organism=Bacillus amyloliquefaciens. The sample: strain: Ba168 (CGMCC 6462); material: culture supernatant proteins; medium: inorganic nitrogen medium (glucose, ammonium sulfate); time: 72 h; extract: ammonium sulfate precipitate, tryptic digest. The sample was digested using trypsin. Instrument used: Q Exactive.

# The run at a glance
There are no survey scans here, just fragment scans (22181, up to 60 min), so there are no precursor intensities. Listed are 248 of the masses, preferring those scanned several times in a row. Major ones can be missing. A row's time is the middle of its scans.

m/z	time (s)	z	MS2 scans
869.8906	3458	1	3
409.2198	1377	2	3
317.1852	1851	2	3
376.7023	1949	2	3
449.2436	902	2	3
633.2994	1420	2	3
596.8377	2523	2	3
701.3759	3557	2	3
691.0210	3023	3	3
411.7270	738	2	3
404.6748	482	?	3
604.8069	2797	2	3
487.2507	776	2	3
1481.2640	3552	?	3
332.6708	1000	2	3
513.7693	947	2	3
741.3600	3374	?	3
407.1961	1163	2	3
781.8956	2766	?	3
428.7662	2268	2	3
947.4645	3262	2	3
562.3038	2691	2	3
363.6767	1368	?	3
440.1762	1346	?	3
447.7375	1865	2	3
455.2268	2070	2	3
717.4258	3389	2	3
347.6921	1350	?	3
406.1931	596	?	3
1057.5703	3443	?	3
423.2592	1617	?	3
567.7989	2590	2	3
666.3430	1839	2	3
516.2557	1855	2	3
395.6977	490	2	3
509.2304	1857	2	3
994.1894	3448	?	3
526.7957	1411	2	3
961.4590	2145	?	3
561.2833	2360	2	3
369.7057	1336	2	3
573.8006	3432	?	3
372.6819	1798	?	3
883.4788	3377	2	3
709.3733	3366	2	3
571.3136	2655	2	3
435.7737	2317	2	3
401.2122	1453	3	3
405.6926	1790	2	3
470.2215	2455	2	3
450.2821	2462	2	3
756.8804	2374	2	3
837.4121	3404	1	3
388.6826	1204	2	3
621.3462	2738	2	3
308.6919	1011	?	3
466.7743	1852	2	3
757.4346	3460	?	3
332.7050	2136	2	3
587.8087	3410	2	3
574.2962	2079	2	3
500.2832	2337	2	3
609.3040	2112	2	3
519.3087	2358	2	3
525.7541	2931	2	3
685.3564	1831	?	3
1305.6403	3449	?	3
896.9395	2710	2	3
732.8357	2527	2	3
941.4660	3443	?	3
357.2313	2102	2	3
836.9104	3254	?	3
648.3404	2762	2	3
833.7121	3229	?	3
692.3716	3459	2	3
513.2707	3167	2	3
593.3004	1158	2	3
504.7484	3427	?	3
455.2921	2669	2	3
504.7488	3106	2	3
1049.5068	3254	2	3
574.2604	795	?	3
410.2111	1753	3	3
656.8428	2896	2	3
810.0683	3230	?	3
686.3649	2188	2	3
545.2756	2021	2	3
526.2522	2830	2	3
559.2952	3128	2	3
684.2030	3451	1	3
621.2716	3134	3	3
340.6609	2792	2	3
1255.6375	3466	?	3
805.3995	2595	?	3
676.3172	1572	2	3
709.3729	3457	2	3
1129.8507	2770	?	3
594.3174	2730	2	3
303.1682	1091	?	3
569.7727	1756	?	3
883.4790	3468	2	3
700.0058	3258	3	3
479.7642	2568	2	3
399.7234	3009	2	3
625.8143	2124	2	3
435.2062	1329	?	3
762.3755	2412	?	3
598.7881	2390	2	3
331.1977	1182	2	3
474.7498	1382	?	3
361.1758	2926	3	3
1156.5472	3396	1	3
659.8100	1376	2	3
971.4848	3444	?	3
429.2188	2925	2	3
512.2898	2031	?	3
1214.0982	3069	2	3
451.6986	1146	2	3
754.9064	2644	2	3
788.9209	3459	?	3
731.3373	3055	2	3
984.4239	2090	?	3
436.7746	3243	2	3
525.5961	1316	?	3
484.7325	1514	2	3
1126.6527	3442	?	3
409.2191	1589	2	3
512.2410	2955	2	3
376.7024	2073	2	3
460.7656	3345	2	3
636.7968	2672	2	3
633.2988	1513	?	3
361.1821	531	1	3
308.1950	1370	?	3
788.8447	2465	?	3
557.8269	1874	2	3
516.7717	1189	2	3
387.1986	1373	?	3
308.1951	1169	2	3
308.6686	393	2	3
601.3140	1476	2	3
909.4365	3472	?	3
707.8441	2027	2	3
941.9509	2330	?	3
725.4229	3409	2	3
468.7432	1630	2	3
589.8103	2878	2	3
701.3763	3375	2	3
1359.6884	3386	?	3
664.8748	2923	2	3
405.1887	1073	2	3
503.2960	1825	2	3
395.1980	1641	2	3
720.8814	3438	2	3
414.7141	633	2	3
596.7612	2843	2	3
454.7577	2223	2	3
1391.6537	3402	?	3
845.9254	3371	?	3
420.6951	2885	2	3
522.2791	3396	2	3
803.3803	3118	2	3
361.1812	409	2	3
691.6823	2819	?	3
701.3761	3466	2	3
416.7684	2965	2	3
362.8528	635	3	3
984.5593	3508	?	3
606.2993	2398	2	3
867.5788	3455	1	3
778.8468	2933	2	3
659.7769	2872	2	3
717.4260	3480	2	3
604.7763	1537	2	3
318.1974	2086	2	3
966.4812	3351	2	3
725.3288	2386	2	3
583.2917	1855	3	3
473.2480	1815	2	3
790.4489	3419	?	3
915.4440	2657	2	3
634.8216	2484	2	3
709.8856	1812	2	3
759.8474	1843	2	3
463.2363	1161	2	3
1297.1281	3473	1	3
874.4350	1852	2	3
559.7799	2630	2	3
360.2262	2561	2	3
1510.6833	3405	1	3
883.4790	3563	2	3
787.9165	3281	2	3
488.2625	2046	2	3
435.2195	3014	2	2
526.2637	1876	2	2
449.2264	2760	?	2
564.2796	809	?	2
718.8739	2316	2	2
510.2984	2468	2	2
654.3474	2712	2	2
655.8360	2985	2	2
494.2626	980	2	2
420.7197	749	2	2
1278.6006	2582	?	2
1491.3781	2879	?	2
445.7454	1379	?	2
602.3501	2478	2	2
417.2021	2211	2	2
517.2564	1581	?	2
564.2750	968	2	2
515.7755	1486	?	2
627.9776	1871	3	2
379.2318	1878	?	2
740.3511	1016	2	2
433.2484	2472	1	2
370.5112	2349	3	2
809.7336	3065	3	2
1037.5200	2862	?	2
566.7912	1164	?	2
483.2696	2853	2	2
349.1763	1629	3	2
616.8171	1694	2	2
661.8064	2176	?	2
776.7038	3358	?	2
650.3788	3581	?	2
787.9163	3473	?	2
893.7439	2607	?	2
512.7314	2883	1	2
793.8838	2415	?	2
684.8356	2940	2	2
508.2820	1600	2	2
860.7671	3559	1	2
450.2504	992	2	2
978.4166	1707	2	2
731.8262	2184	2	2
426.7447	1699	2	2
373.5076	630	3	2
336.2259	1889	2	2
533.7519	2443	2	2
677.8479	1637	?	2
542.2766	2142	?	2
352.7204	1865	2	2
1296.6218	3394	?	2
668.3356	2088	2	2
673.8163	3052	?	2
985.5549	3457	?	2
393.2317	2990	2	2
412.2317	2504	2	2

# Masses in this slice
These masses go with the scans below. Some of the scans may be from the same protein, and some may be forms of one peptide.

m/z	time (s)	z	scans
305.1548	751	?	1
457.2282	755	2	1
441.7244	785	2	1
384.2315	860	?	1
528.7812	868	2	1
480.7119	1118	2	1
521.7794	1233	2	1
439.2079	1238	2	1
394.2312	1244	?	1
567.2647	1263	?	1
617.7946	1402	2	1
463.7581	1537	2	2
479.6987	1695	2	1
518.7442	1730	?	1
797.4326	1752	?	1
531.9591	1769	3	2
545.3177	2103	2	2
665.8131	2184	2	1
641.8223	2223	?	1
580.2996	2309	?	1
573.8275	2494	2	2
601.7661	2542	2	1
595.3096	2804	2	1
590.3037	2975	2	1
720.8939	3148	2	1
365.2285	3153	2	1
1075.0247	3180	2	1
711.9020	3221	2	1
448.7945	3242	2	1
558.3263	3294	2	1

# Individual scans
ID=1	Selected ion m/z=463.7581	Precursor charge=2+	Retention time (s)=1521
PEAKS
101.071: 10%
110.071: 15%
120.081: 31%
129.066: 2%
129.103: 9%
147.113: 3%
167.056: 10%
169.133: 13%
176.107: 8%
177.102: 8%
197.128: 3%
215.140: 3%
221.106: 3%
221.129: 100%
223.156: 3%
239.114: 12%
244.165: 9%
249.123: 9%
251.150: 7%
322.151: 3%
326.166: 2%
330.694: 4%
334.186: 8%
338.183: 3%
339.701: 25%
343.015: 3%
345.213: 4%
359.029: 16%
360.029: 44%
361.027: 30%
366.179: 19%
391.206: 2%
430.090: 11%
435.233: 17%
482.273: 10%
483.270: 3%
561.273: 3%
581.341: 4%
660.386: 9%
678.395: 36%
Fragment assignments: imm(H) 110.071, imm(F) 120.081, y1-H2O 129.103, y1 147.113, internal-PV-CO 169.133, internal-PV 197.128, a2 221.129, internal-HT 239.114, y2 244.165, b2 249.123, y6-H2O²⁺ 330.694, internal-PVH 334.186, internal-VHT 338.183, y6²⁺ 339.701, y3 345.213, internal-PVHT 435.233, y4 482.273, y5 581.341, y6-H2O 660.386, y6 678.395
Leading candidate: TFPVHTPK
How sure: 99%

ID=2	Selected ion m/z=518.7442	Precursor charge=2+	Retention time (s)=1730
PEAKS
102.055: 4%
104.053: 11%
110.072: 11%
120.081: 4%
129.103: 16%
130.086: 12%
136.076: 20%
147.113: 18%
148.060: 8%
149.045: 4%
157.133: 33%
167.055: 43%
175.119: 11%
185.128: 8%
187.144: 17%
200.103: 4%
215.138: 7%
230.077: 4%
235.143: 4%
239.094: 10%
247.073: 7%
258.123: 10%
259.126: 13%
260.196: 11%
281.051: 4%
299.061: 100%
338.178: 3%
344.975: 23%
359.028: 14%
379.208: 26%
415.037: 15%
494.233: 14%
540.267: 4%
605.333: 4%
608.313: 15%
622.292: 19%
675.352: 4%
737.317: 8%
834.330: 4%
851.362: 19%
Fragment assignments: imm(F) 120.081, a2 157.133, y1 175.119, b2 185.128, y3 379.208, y4 494.233, y6 622.292, y7 737.317, y8-NH3 834.330, y8 851.362
Leading candidate: ALNDGADGFR as its M+1 isotope
How sure: 85%
Alternative assignments: something else (15%)

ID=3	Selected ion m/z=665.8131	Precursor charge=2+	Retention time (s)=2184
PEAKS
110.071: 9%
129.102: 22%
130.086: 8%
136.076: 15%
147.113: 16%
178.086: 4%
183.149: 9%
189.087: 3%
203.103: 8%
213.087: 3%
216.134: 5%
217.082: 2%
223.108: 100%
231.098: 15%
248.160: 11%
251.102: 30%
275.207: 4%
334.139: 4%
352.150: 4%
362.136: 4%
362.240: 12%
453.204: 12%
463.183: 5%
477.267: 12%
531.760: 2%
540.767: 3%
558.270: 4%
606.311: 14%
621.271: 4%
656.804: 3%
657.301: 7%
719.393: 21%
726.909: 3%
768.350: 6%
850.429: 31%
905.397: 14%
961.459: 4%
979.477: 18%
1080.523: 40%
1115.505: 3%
Fragment assignments: y1-H2O 129.102, y1-NH3 130.086, imm(Y) 136.076, y1 147.113, internal-TE-CO 203.103, internal-TE-H2O 213.087, internal-SK 216.134, a2 223.108, internal-TE 231.098, b2 251.102, y2 275.207, b3-H2O 334.139, b3 352.150, internal-TEM 362.136, y3 362.240, b4-H2O 463.183, y4 477.267, y9-H2O²⁺ 531.760, y9²⁺ 540.767, y5 606.311, prec-H2O²⁺ 656.804, prec-NH3²⁺ 657.301, y6 719.393, y7 850.429, y8-H2O 961.459, y8 979.477, y9 1080.523
Leading candidate: SYTEMLEDSKK
How sure: 99%

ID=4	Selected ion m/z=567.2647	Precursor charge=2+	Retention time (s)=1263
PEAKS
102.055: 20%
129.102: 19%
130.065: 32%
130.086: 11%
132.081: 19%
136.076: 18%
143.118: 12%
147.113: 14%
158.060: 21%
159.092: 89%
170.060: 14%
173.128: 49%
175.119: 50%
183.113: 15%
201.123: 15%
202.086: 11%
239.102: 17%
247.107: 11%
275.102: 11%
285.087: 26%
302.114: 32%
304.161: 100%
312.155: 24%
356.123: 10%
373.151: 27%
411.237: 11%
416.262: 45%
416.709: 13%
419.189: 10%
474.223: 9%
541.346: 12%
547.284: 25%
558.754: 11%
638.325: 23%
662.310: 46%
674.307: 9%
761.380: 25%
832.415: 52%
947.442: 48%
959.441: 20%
Fragment assignments: imm(E) 102.055, imm(W) 159.092, y1 175.119, b2 302.114, y2 304.161, b3 373.151, y7²⁺ 416.709, y3 419.189, y8²⁺ 474.223, y4 547.284, prec-NH3²⁺ 558.754, y5 662.310, y6 761.380, y7 832.415, y8 947.442
Leading candidate: WDAVDKDER
How sure: 99%

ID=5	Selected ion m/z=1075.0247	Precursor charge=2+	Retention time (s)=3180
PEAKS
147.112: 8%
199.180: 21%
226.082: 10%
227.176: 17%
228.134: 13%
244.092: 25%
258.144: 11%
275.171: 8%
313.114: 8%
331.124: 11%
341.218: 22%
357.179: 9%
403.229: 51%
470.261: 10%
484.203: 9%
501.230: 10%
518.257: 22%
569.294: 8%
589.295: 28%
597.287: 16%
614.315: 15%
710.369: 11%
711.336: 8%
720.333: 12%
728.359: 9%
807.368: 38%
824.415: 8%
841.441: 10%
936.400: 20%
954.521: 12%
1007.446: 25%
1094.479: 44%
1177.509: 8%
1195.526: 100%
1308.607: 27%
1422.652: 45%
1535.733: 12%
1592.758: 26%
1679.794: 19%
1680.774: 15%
Fragment assignments: y1 147.112, a2 199.180, internal-NE-H2O 226.082, b2 227.176, internal-LN 228.134, internal-NE 244.092, y2-NH3 258.144, y2 275.171, internal-NES-H2O 313.114, internal-NES 331.124, b3 341.218, internal-LNE 357.179, y4 403.229, b4 470.261, y5-NH3 501.230, y5 518.257, y6 589.295, b6-NH3 597.287, b6 614.315, b7-NH3 710.369, y7 720.333, y8 807.368, b8-NH3 824.415, b8 841.441, y9 936.400, b9 954.521, y10 1007.446, y11 1094.479, y12-H2O 1177.509, y12 1195.526, y13 1308.607, y14 1422.652, y15 1535.733, y16 1592.758, y17 1679.794
Leading candidate: ILNESGLNITSAESMADGAQK
How sure: 99%

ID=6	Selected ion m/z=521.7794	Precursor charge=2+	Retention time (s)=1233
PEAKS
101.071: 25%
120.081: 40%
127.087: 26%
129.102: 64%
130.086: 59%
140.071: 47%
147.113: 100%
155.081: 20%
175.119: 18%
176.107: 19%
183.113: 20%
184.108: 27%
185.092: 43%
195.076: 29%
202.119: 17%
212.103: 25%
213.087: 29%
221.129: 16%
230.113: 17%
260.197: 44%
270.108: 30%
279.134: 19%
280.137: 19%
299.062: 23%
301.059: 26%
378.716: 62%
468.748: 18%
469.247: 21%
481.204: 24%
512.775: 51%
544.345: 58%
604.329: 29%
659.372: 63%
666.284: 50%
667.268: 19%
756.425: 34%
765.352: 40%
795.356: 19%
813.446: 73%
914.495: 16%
Fragment assignments: a1 101.071, internal-GP-CO 127.087, y1-H2O 129.102, y1-NH3 130.086, y1 147.113, internal-GP 155.081, a2 202.119, b2-H2O 212.103, b2-NH3 213.087, b2 230.113, y2 260.197, b3-NH3 270.108, y7²⁺ 378.716, b5-H2O 481.204, prec-H2O²⁺ 512.775, y5 544.345, y6 659.372, b7-H2O 666.284, b7-NH3 667.268, y7 756.425, b8-H2O 765.352, y8 813.446, y9 914.495
Leading candidate: QTGPDGQVIK
How sure: 99%

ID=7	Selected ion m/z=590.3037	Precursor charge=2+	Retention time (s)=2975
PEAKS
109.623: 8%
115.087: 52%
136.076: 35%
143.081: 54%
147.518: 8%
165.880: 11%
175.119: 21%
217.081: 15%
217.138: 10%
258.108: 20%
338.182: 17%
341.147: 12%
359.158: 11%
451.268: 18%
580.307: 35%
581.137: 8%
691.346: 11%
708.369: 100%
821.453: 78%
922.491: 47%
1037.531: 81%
Fragment assignments: a2 115.087, imm(Y) 136.076, b2 143.081, y1 175.119, internal-DT 217.081, b3 258.108, y2 338.182, b4-H2O 341.147, b4 359.158, y3 451.268, y4 580.307, y5-NH3 691.346, y5 708.369, y6 821.453, y7 922.491, y8 1037.531
Leading candidate: AADTLQELYR
How sure: 99%

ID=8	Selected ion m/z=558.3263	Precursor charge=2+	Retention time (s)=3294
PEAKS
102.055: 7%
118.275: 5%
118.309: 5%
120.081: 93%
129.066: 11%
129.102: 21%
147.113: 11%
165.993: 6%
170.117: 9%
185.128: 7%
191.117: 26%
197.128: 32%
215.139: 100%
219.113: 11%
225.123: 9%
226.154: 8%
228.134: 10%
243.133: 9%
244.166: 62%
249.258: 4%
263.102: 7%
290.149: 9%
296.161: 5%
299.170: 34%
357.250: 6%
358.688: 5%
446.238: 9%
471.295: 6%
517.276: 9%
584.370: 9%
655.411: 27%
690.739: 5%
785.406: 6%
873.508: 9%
Fragment assignments: a1 102.055, imm(F) 120.081, y1-H2O 129.102, y1 147.113, internal-IA 185.128, internal-AF-CO 191.117, a2 215.139, internal-AF 219.113, b2-H2O 225.123, y2-H2O 226.154, internal-IN 228.134, b2 243.133, y2 244.166, internal-AFA 290.149, b3-H2O 296.161, internal-AIN 299.170, y3 357.250, internal-FAIN 446.238, y4 471.295, y5 584.370, y6 655.411, y8 873.508
Leading candidate: EIAFAINIPK
How sure: 99%

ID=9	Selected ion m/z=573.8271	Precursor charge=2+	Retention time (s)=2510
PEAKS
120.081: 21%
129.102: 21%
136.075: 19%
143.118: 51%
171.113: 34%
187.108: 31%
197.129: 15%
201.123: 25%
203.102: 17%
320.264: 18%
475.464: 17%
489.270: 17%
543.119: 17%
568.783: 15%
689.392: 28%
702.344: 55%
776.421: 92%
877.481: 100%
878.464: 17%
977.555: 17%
Fragment assignments: a2 143.118, b2 171.113, internal-VT 201.123, y4 489.270, y6 689.392, y7 776.421, y8 877.481
Leading candidate: GLVTSSIVQSR
How sure: 99%

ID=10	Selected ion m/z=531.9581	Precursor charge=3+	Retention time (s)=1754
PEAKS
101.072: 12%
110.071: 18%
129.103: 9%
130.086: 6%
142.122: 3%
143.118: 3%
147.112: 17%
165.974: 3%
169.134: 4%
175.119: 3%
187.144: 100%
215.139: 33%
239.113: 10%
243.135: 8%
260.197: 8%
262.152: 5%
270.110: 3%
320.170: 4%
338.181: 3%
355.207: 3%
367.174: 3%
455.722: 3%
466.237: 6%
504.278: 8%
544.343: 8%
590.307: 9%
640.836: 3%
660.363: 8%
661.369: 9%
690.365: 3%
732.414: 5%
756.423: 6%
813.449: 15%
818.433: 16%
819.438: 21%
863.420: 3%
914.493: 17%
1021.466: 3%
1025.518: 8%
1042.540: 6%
Compared with scan 6, this peptide measures about 551.31 Da heavier. Recurring here: that scan's y1, y2, y5, y7, y8 and y9.
Fragment assignments: imm(Q) 101.072, imm(H) 110.071, y1-H2O 129.103, y1-NH3 130.086, y1 147.112, a2 187.144, b2 215.139, internal-TH 239.113, y2 260.197, internal-GPD 270.110, internal-VTH-H2O 320.170, internal-VTH 338.181, internal-THQ 367.174, internal-VTHQ 466.237, y5 544.343, y11²⁺ 590.307, y12²⁺ 640.836, y13²⁺ 690.365, y7 756.423, y8 813.449, y9 914.493, y10-NH3 1025.518, y10 1042.540
Leading candidate: TLVTHQTGPDGQVIK
How sure: 99%

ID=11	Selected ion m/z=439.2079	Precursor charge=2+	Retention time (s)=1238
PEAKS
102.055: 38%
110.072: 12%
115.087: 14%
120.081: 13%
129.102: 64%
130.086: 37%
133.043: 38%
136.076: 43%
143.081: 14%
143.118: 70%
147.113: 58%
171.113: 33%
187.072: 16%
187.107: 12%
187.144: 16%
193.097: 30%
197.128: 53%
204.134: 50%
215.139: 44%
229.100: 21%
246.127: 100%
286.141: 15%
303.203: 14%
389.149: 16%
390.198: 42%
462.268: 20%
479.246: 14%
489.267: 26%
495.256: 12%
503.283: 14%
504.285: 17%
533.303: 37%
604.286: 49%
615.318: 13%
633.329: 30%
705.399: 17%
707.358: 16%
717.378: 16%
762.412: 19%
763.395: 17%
Fragment assignments: imm(E) 102.055, y1-H2O 129.102, y1-NH3 130.086, a1 133.043, y1 147.113, y2-NH3 187.107, y2 204.134, a2 246.127, internal-VGE 286.141, b3 389.149, y4 390.198, y5 489.267, y7 717.378
Leading candidate: C[Carbamidomethyl]LDVGEGK
How sure: 99%

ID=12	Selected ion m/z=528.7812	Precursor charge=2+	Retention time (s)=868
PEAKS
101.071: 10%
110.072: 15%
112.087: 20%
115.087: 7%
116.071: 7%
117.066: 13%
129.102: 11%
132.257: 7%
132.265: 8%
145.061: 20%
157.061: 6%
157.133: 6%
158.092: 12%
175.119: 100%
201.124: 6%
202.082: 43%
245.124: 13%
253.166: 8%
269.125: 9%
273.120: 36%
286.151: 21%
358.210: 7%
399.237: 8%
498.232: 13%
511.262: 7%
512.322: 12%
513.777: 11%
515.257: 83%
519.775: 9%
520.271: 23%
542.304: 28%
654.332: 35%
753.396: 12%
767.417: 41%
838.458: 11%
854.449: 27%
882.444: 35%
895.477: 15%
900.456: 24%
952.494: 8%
Fragment assignments: imm(R-NH3) 112.087, a2 117.066, b2 145.061, y1-NH3 158.092, y1 175.119, b3 202.082, a4 245.124, b4 273.120, y2-H2O 286.151, y4-NH3 498.232, y4 515.257, prec-H2O²⁺ 519.775, prec-NH3²⁺ 520.271, b6 542.304, y5-NH3 654.332, b8 753.396, y6-NH3 767.417, y7-NH3 838.458, a9 854.449, b9 882.444, y8-NH3 895.477, y9-NH3 952.494
Leading candidate: SGGALRPNER
How sure: 99%

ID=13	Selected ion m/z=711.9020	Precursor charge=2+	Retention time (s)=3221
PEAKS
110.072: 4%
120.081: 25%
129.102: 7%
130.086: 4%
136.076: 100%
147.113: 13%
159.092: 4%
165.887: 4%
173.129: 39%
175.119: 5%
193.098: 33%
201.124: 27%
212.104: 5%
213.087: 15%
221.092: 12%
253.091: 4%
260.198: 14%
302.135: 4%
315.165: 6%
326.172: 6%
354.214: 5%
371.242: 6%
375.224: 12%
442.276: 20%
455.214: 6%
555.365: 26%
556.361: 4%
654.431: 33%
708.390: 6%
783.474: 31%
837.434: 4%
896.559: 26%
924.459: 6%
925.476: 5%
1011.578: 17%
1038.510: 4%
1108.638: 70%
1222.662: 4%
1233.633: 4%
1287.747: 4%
Fragment assignments: a2 173.129, y1 175.119, b2 201.124, internal-NP 212.104, internal-PD 213.087, b3 315.165, internal-PDL 326.172, y3-NH3 354.214, y3 371.242, y4 442.276, internal-PDLE 455.214, y5 555.365, y6 654.431, y7 783.474, y8 896.559, y9 1011.578, y10 1108.638, y11 1222.662
Leading candidate: SLNPDLEVIAPVR
How sure: 99%

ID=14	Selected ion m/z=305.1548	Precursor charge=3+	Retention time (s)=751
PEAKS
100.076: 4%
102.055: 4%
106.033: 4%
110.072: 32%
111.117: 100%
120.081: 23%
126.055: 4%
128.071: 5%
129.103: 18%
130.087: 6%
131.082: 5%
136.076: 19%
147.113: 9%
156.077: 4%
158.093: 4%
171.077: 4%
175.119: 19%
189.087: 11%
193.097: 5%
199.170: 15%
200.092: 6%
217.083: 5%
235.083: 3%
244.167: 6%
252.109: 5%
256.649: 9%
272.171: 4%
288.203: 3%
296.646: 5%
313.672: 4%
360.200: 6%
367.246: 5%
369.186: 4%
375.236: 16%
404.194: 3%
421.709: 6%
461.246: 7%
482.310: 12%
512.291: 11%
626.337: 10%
Fragment assignments: imm(E) 102.055, imm(H) 110.072, a2 131.082, y1-NH3 158.093, y1 175.119, y4²⁺ 256.649, y2 288.203, y5²⁺ 313.672, y6-H2O²⁺ 369.186, y3 375.236, y7²⁺ 421.709, y4 512.291, y5 626.337
Leading candidate: ASENHSLR
How sure: 99%

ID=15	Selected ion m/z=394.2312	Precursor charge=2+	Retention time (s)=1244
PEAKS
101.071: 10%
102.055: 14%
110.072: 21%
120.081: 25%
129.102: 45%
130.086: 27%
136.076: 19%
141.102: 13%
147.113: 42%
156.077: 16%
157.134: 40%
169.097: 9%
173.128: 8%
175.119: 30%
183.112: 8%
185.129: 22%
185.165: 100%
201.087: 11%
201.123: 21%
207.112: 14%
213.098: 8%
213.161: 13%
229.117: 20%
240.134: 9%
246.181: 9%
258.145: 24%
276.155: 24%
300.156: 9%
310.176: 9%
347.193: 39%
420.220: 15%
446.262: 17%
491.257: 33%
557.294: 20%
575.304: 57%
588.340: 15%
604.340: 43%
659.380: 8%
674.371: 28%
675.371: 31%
Fragment assignments: imm(E) 102.055, y1-H2O 129.102, y1-NH3 130.086, y1 147.113, a2 185.165, internal-AE 201.087, internal-VE-CO 201.123, b2 213.161, internal-VE 229.117, y2-H2O 258.145, y2 276.155, internal-EVA 300.156, y3 347.193, y4 446.262, y5-H2O 557.294, y5 575.304, y6 674.371
Leading candidate: LVEVAEK
How sure: 99%

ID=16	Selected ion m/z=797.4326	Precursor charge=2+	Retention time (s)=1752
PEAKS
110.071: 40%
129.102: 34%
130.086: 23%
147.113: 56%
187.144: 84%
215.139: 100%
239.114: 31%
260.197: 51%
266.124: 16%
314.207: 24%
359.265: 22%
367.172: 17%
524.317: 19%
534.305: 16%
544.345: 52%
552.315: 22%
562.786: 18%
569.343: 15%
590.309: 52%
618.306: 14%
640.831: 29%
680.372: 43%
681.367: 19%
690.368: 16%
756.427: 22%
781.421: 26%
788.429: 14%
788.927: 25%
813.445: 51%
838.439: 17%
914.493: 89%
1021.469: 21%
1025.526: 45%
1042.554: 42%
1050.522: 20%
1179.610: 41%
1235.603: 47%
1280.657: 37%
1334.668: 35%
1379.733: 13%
The same neutral mass as scan 10, at another charge and at about the same time. The peaks in common include scan 10's y5, y7, y8, y9, y10, y11²⁺, y12²⁺ and y13²⁺.
Fragment assignments: imm(H) 110.071, y1-H2O 129.102, y1-NH3 130.086, y1 147.113, a2 187.144, b2 215.139, internal-TH 239.114, y2 260.197, internal-HQ 266.124, b3 314.207, y3 359.265, internal-THQ 367.172, a5 524.317, b5-H2O 534.305, y5 544.345, b5 552.315, y11²⁺ 590.309, b12²⁺ 618.306, y12²⁺ 640.831, b6 680.372, y13-H2O²⁺ 681.367, y13²⁺ 690.368, y7 756.427, b7 781.421, prec-H2O²⁺ 788.429, prec-NH3²⁺ 788.927, y8 813.445, b8 838.439, y9 914.493, y10-NH3 1025.526, y10 1042.554, b10 1050.522, y11 1179.610, b12 1235.603, y12 1280.657, b13 1334.668, y13 1379.733
Leading candidate: TLVTHQTGPDGQVIK
How sure: 99%

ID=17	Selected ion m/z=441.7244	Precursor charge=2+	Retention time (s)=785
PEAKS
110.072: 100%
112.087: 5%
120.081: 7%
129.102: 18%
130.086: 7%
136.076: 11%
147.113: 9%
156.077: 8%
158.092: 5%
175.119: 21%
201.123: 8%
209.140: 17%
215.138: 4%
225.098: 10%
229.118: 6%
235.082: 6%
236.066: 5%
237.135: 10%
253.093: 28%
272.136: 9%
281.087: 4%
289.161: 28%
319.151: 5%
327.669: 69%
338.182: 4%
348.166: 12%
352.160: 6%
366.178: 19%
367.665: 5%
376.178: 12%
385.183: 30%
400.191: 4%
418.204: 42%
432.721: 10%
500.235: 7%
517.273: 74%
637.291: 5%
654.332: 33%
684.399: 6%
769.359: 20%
Fragment assignments: imm(H) 110.072, imm(R-NH3) 112.087, y1-NH3 158.092, y1 175.119, a2 201.123, internal-HV-CO 209.140, internal-DH-CO 225.098, b2 229.118, internal-HV 237.135, internal-DH 253.093, y2-NH3 272.136, y2 289.161, y5²⁺ 327.669, a3 338.182, b3-H2O 348.166, internal-DHV 352.160, b3 366.178, y6-H2O²⁺ 376.178, y6²⁺ 385.183, y3-H2O 400.191, y3 418.204, prec-H2O²⁺ 432.721, y4 517.273, y5 654.332, y6 769.359
Leading candidate: IDHVENR
How sure: 99%

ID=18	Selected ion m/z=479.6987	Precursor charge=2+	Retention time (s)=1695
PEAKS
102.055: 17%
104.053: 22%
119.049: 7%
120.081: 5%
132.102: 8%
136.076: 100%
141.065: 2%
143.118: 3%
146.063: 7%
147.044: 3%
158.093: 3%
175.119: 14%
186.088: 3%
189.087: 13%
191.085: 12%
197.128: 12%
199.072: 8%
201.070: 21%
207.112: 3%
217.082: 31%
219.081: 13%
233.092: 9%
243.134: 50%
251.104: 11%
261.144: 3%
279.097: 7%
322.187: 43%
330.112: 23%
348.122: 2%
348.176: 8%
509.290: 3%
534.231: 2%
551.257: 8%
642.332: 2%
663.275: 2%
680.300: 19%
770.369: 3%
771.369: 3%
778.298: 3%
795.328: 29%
Fragment assignments: imm(E) 102.055, imm(F) 120.081, imm(Y) 136.076, y1-NH3 158.093, y1 175.119, a2 251.104, b2 279.097, y2 322.187, y4-NH3 534.231, y4 551.257, y5-NH3 663.275, y5 680.300, y6-NH3 778.298, y6 795.328
Leading candidate: YDENDFR
How sure: 99%

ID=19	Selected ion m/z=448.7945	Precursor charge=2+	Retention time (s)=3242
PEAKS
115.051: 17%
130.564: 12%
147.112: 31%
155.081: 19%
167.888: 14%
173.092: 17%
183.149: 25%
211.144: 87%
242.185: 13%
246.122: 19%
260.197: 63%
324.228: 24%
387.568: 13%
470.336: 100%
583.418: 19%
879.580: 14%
Fragment assignments: y1 147.112, a2 173.092, internal-IP-CO 183.149, internal-IP 211.144, y2-H2O 242.185, y2 260.197, internal-IIP 324.228, y4 470.336, y5 583.418
Leading candidate: EAIIPLIK
How sure: 85%
Alternative assignments: something else (15%)

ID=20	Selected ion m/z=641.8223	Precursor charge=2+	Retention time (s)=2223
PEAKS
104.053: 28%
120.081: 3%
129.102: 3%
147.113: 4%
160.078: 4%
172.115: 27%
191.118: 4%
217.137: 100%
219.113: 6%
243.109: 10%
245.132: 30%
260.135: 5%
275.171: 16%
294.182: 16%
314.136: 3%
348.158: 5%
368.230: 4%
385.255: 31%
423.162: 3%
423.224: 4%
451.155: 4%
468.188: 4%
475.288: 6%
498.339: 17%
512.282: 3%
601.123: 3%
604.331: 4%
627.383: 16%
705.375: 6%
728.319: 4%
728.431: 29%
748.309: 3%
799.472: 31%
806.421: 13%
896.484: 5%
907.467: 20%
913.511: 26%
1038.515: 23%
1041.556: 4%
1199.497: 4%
Fragment assignments: imm(M) 104.053, y1-H2O 129.102, y1 147.113, a2 217.137, b2 245.132, y3 275.171, y5 475.288, y6 604.331, y7 705.375, y8 806.421, y9 907.467, y10 1038.515
Leading candidate: MIMTTTETVAGK
How sure: 99%

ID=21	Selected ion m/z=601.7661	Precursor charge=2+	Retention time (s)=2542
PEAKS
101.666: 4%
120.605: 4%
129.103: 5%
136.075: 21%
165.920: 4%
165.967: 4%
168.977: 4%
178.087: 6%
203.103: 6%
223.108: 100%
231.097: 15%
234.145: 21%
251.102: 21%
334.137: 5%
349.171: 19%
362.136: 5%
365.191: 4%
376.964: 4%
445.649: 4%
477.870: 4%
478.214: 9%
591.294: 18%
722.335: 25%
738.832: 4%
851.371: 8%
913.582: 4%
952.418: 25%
Relative to scan 3, the neutral mass is about 128.09 Da lighter. The peaks in common include scan 3's b2. Shifted by that mass: that scan's y3 to 234.145 (y2 here), y4 to 349.171 (y3 here), y5 to 478.214 (y4 here), y6 to 591.294 (y5 here), y7 to 722.335 (y6 here).
Fragment assignments: y1-H2O 129.103, imm(Y) 136.075, internal-TE-CO 203.103, a2 223.108, internal-TE 231.097, y2 234.145, b2 251.102, b3-H2O 334.137, y3 349.171, internal-TEM 362.136, y4 478.214, y5 591.294, y6 722.335, y7 851.371, y8 952.418
Leading candidate: SYTEMLEDSK
How sure: 99%

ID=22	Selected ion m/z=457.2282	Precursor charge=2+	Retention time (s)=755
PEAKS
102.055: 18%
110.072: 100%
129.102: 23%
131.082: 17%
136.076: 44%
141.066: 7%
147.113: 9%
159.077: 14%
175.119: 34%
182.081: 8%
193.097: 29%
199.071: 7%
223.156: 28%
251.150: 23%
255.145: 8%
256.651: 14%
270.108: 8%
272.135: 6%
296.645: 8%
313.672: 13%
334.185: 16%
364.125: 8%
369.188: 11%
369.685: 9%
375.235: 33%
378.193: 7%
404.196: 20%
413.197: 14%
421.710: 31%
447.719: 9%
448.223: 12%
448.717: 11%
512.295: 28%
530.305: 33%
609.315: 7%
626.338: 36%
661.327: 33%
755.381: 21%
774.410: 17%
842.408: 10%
Same neutral mass as scan 14, in a different charge state and at about the same time. Shared peaks include that scan's y1, y3, y4, y4²⁺, y5, y5²⁺ and y7²⁺.
Fragment assignments: imm(E) 102.055, imm(H) 110.072, a2 131.082, b2-H2O 141.066, b2 159.077, y1 175.119, y4²⁺ 256.651, b3-H2O 270.108, y5²⁺ 313.672, y6-H2O²⁺ 369.188, y3 375.235, y6²⁺ 378.193, y7-NH3²⁺ 413.197, y7²⁺ 421.710, prec-H2O²⁺ 448.223, prec-NH3²⁺ 448.717, y4 512.295, y5-NH3 609.315, y5 626.338, y6 755.381, y7 842.408
Leading candidate: ASENHSLR
How sure: 99%

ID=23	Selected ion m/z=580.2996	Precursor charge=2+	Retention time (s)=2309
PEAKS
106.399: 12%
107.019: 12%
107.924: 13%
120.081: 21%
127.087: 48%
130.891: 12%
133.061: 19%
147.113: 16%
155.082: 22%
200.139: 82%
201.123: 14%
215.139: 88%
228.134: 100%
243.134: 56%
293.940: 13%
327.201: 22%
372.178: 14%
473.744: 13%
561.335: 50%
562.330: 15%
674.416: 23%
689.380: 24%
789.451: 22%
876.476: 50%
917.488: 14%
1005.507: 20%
Fragment assignments: a2 127.087, b2 155.082, y5 561.335, y6 674.416, y7 789.451, y8 876.476, y9 1005.507
Leading candidate: GPESDIVLSSR
How sure: 99%

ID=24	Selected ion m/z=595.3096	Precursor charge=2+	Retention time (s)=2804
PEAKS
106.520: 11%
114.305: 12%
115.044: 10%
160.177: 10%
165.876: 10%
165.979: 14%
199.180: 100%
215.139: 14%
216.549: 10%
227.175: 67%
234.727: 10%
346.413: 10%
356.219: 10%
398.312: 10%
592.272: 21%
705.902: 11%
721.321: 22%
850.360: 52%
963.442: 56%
Fragment assignments: a2 199.180, b2 227.175, internal-LIE 356.219, y5 592.272, y6 721.321, y7 850.360, y8 963.442
Leading candidate: LLIEEGC[Carbamidomethyl]DIK
How sure: 90%

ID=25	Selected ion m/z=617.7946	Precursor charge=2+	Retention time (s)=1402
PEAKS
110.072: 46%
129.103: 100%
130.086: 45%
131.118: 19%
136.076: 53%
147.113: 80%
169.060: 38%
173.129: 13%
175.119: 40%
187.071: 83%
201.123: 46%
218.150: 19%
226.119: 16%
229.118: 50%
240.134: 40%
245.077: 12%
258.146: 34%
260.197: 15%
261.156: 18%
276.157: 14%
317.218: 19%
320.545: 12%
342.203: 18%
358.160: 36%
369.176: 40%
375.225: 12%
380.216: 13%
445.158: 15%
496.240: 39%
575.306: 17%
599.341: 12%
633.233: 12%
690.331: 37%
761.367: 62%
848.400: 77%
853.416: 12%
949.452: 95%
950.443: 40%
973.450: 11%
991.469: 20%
Fragment assignments: y1-H2O 129.103, y1-NH3 130.086, y1 147.113, b2-H2O 169.060, b2 187.071, y2-NH3 201.123, y2 218.150, internal-EV 229.118, internal-DE 245.077, a3 258.146, y3 317.218, internal-EEV 358.160, b4-H2O 369.176, internal-ADEE 445.158, y5 575.306, y6 690.331, y7 761.367, y8 848.400, y9 949.452
Leading candidate: EGVTSADEEVAK
How sure: 99%

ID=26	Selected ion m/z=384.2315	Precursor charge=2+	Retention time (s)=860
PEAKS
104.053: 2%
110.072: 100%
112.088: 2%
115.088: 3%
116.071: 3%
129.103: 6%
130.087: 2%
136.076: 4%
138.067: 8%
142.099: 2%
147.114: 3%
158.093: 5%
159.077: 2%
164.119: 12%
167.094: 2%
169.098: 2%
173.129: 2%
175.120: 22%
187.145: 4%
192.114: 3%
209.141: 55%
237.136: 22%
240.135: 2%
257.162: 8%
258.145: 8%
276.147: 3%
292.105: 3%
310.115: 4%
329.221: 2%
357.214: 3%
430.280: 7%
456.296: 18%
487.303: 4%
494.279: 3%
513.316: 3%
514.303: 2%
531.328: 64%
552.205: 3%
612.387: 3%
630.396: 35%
Fragment assignments: imm(H) 110.072, imm(R-NH3) 112.088, y1-NH3 158.093, internal-TG 159.077, y1 175.120, a2 209.141, b2 237.136, internal-VTG-H2O 240.135, y2-NH3 257.162, internal-VTG 258.145, internal-VTGV 357.214, y4 430.280, b5 494.279, y5-H2O 513.316, y5-NH3 514.303, y5 531.328, y6-H2O 612.387, y6 630.396
Leading candidate: HVTGVVR
How sure: 99%

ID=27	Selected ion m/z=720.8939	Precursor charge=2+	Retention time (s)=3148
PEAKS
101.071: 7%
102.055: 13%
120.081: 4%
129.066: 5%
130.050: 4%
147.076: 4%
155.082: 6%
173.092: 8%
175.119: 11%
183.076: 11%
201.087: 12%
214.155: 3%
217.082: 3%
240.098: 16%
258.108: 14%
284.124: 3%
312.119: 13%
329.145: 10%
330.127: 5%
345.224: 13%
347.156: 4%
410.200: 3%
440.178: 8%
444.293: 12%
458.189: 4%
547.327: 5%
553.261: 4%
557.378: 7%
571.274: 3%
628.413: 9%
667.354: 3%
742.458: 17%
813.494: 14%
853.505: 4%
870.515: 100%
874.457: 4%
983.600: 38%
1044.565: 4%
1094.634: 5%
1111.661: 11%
Fragment assignments: imm(Q) 101.071, a1 102.055, internal-GA 129.066, a2 173.092, y1 175.119, b2-H2O 183.076, b2 201.087, internal-EQ-H2O 240.098, internal-EQ 258.108, b3-H2O 312.119, internal-AEQ 329.145, b3 330.127, y3 345.224, b4-H2O 440.178, y4 444.293, b4 458.189, b5-H2O 553.261, y5 557.378, b5 571.274, y6 628.413, y7 742.458, y8 813.494, y9 870.515, y10 983.600, y11-NH3 1094.634, y11 1111.661
Leading candidate: EAEQLGANAIVGLR
How sure: 99%

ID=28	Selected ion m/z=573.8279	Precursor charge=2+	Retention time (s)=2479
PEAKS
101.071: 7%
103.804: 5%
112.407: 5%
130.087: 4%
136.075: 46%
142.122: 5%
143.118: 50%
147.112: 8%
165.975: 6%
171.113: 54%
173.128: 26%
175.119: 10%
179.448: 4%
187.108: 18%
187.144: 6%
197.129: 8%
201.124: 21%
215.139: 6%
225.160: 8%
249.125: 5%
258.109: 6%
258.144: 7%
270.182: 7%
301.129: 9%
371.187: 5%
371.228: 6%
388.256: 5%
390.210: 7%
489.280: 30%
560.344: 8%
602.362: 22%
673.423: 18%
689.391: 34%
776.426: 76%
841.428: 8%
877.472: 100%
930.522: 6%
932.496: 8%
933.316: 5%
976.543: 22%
Same precursor as scan 9. The peaks in common include scan 9's b2, y4, y6, y7 and y8.
Fragment assignments: imm(Q) 101.071, a2 143.118, b2 171.113, internal-VT-CO 173.128, y1 175.119, internal-VT 201.124, b3 270.182, b4 371.228, y3 390.210, y4 489.280, y5 602.362, y6 689.391, y7 776.426, y8 877.472, y9 976.543
Leading candidate: GLVTSSIVQSR
How sure: 99%

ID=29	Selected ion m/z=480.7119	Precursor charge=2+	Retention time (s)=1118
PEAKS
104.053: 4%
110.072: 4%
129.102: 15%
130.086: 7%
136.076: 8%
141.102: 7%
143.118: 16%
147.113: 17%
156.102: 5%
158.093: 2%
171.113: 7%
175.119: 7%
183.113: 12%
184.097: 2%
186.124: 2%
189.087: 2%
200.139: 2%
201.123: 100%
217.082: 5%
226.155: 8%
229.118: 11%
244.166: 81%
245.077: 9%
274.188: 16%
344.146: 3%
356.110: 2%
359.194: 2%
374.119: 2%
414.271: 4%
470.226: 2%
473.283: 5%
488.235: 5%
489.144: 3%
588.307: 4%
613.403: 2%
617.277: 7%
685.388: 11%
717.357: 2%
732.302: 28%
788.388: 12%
Fragment assignments: y1-H2O 129.102, y1-NH3 130.086, y1 147.113, a2 201.123, internal-DE-CO 217.082, y2-H2O 226.155, b2 229.118, y2 244.166, internal-DE 245.077, b3 344.146, internal-DEE-H2O 356.110, y3 359.194, internal-DEE 374.119, y4-H2O 470.226, y4 488.235, internal-DEED 489.144, y5 617.277, y6 732.302
Leading candidate: DLDEEDPK
How sure: 99%

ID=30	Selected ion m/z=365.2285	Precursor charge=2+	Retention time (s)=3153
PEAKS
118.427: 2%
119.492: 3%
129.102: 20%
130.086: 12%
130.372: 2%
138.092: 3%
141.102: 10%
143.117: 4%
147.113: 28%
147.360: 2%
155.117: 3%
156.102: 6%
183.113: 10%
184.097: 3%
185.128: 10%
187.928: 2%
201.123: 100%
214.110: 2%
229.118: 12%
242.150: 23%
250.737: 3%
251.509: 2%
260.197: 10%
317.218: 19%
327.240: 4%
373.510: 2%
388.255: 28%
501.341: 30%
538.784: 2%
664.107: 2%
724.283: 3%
Fragment assignments: y1-H2O 129.102, y1-NH3 130.086, y1 147.113, internal-LA 185.128, a2 201.123, b2 229.118, internal-LAG 242.150, y2 260.197, y3 317.218, y4 388.255, y5 501.341
Leading candidate: DLLAGLK
How sure: 99%

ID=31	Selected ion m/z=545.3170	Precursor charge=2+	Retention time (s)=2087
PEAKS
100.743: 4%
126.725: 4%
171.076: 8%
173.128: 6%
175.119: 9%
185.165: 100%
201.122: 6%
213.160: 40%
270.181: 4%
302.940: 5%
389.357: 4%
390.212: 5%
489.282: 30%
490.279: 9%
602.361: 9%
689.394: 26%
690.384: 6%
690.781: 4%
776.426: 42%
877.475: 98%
Against scan 9, this peptide measures about 57.02 Da lighter. Shared peaks include that scan's y4, y6, y7 and y8.
Fragment assignments: internal-VT-CO 173.128, y1 175.119, a2 185.165, internal-VT 201.122, b2 213.160, y3 390.212, y4 489.282, y5 602.361, y6 689.394, y7 776.426, y8 877.475
Leading candidate: LVTSSIVQSR
How sure: 99%

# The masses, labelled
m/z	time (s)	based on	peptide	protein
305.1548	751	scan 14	ASENHSLR	engA
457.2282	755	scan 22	ASENHSLR	engA
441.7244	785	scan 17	IDHVENR	argG
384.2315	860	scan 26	HVTGVVR	argG
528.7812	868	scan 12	SGGALRPNER	mcsB
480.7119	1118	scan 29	DLDEEDPK	sucC
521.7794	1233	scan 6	QTGPDGQVIK	sucC
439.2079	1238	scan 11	C[Carbamidomethyl]LDVGEGK	argG
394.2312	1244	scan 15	LVEVAEK	argG
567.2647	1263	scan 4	WDAVDKDER	engA
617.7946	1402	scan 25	EGVTSADEEVAK	engA
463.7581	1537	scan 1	TFPVHTPK	rplS
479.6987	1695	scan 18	YDENDFR	ba-cap
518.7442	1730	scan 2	ALNDGADGFR as its M+1 isotope	Alpha-amylase (B0FYX9)
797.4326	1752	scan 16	TLVTHQTGPDGQVIK	sucC
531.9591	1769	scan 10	TLVTHQTGPDGQVIK	sucC
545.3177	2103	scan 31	LVTSSIVQSR	UPF0145 protein PV946_11240 (A0A9Q3LF27)
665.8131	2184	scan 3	SYTEMLEDSKK	UPF0145 protein PV946_11240 (A0A9Q3LF27)
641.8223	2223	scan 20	MIMTTTETVAGK	UPF0145 protein PV946_11240 (A0A9Q3LF27)
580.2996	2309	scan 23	GPESDIVLSSR	mcsB
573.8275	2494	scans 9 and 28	GLVTSSIVQSR	UPF0145 protein PV946_11240 (A0A9Q3LF27)
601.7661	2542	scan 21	SYTEMLEDSK	UPF0145 protein PV946_11240 (A0A9Q3LF27)
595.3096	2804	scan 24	LLIEEGC[Carbamidomethyl]DIK	sucC
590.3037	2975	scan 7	AADTLQELYR	Endonuclease (A0AAP7TBS0)
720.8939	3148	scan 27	EAEQLGANAIVGLR	UPF0145 protein PV946_11240 (A0A9Q3LF27)
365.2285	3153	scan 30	DLLAGLK	UPF0145 protein PV946_11240 (A0A9Q3LF27)
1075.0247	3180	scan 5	ILNESGLNITSAESMADGAQK	sucC
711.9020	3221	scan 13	SLNPDLEVIAPVR	argG
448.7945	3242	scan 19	EAIIPLIK	ba-cap
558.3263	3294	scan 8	EIAFAINIPK	sucC

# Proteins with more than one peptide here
- Scans 3, 9, 20, 21, 27, 28, 30 and 31: 7 peptides of UPF0145 protein PV946_11240 (PV946_11240, A0A9Q3LF27). These scans cover residues 1-12, 19-29, 34-40, 49-59 and 68-81 of its 105 residues.
- Scans 4, 14, 22 and 25: 3 peptides of GTPase Der (engA, A0AAP4DGN6). These scans cover residues 94-105, 296-304 and 346-353 of its 436 residues.
- Scans 5, 6, 8, 10, 16, 24 and 29: 6 peptides of Succinate--CoA ligase [ADP-forming] subunit beta (sucC, A0A9Q3LHZ5). These scans cover residues 80-94, 96-105, 162-171, 234-241 and 360-380 of its 385 residues.
- Scans 11, 13, 15, 17 and 26: 5 peptides of Argininosuccinate synthase (argG, A0AAP7TA94). These scans cover residues 35-42, 102-108, 134-146, 256-262 and 334-340 of its 403 residues.
- Scans 12 and 23: 2 peptides of Protein-arginine kinase (mcsB, A0A9Q3LL64). These scans cover residues 19-29 and 328-337 of its 363 residues.
- Scans 18 and 19: 2 peptides of Metal-dependent carboxypeptidase (ba-cap, A0A6F8P1Z3). These scans cover residues 179-186 and 251-257 of its 500 residues.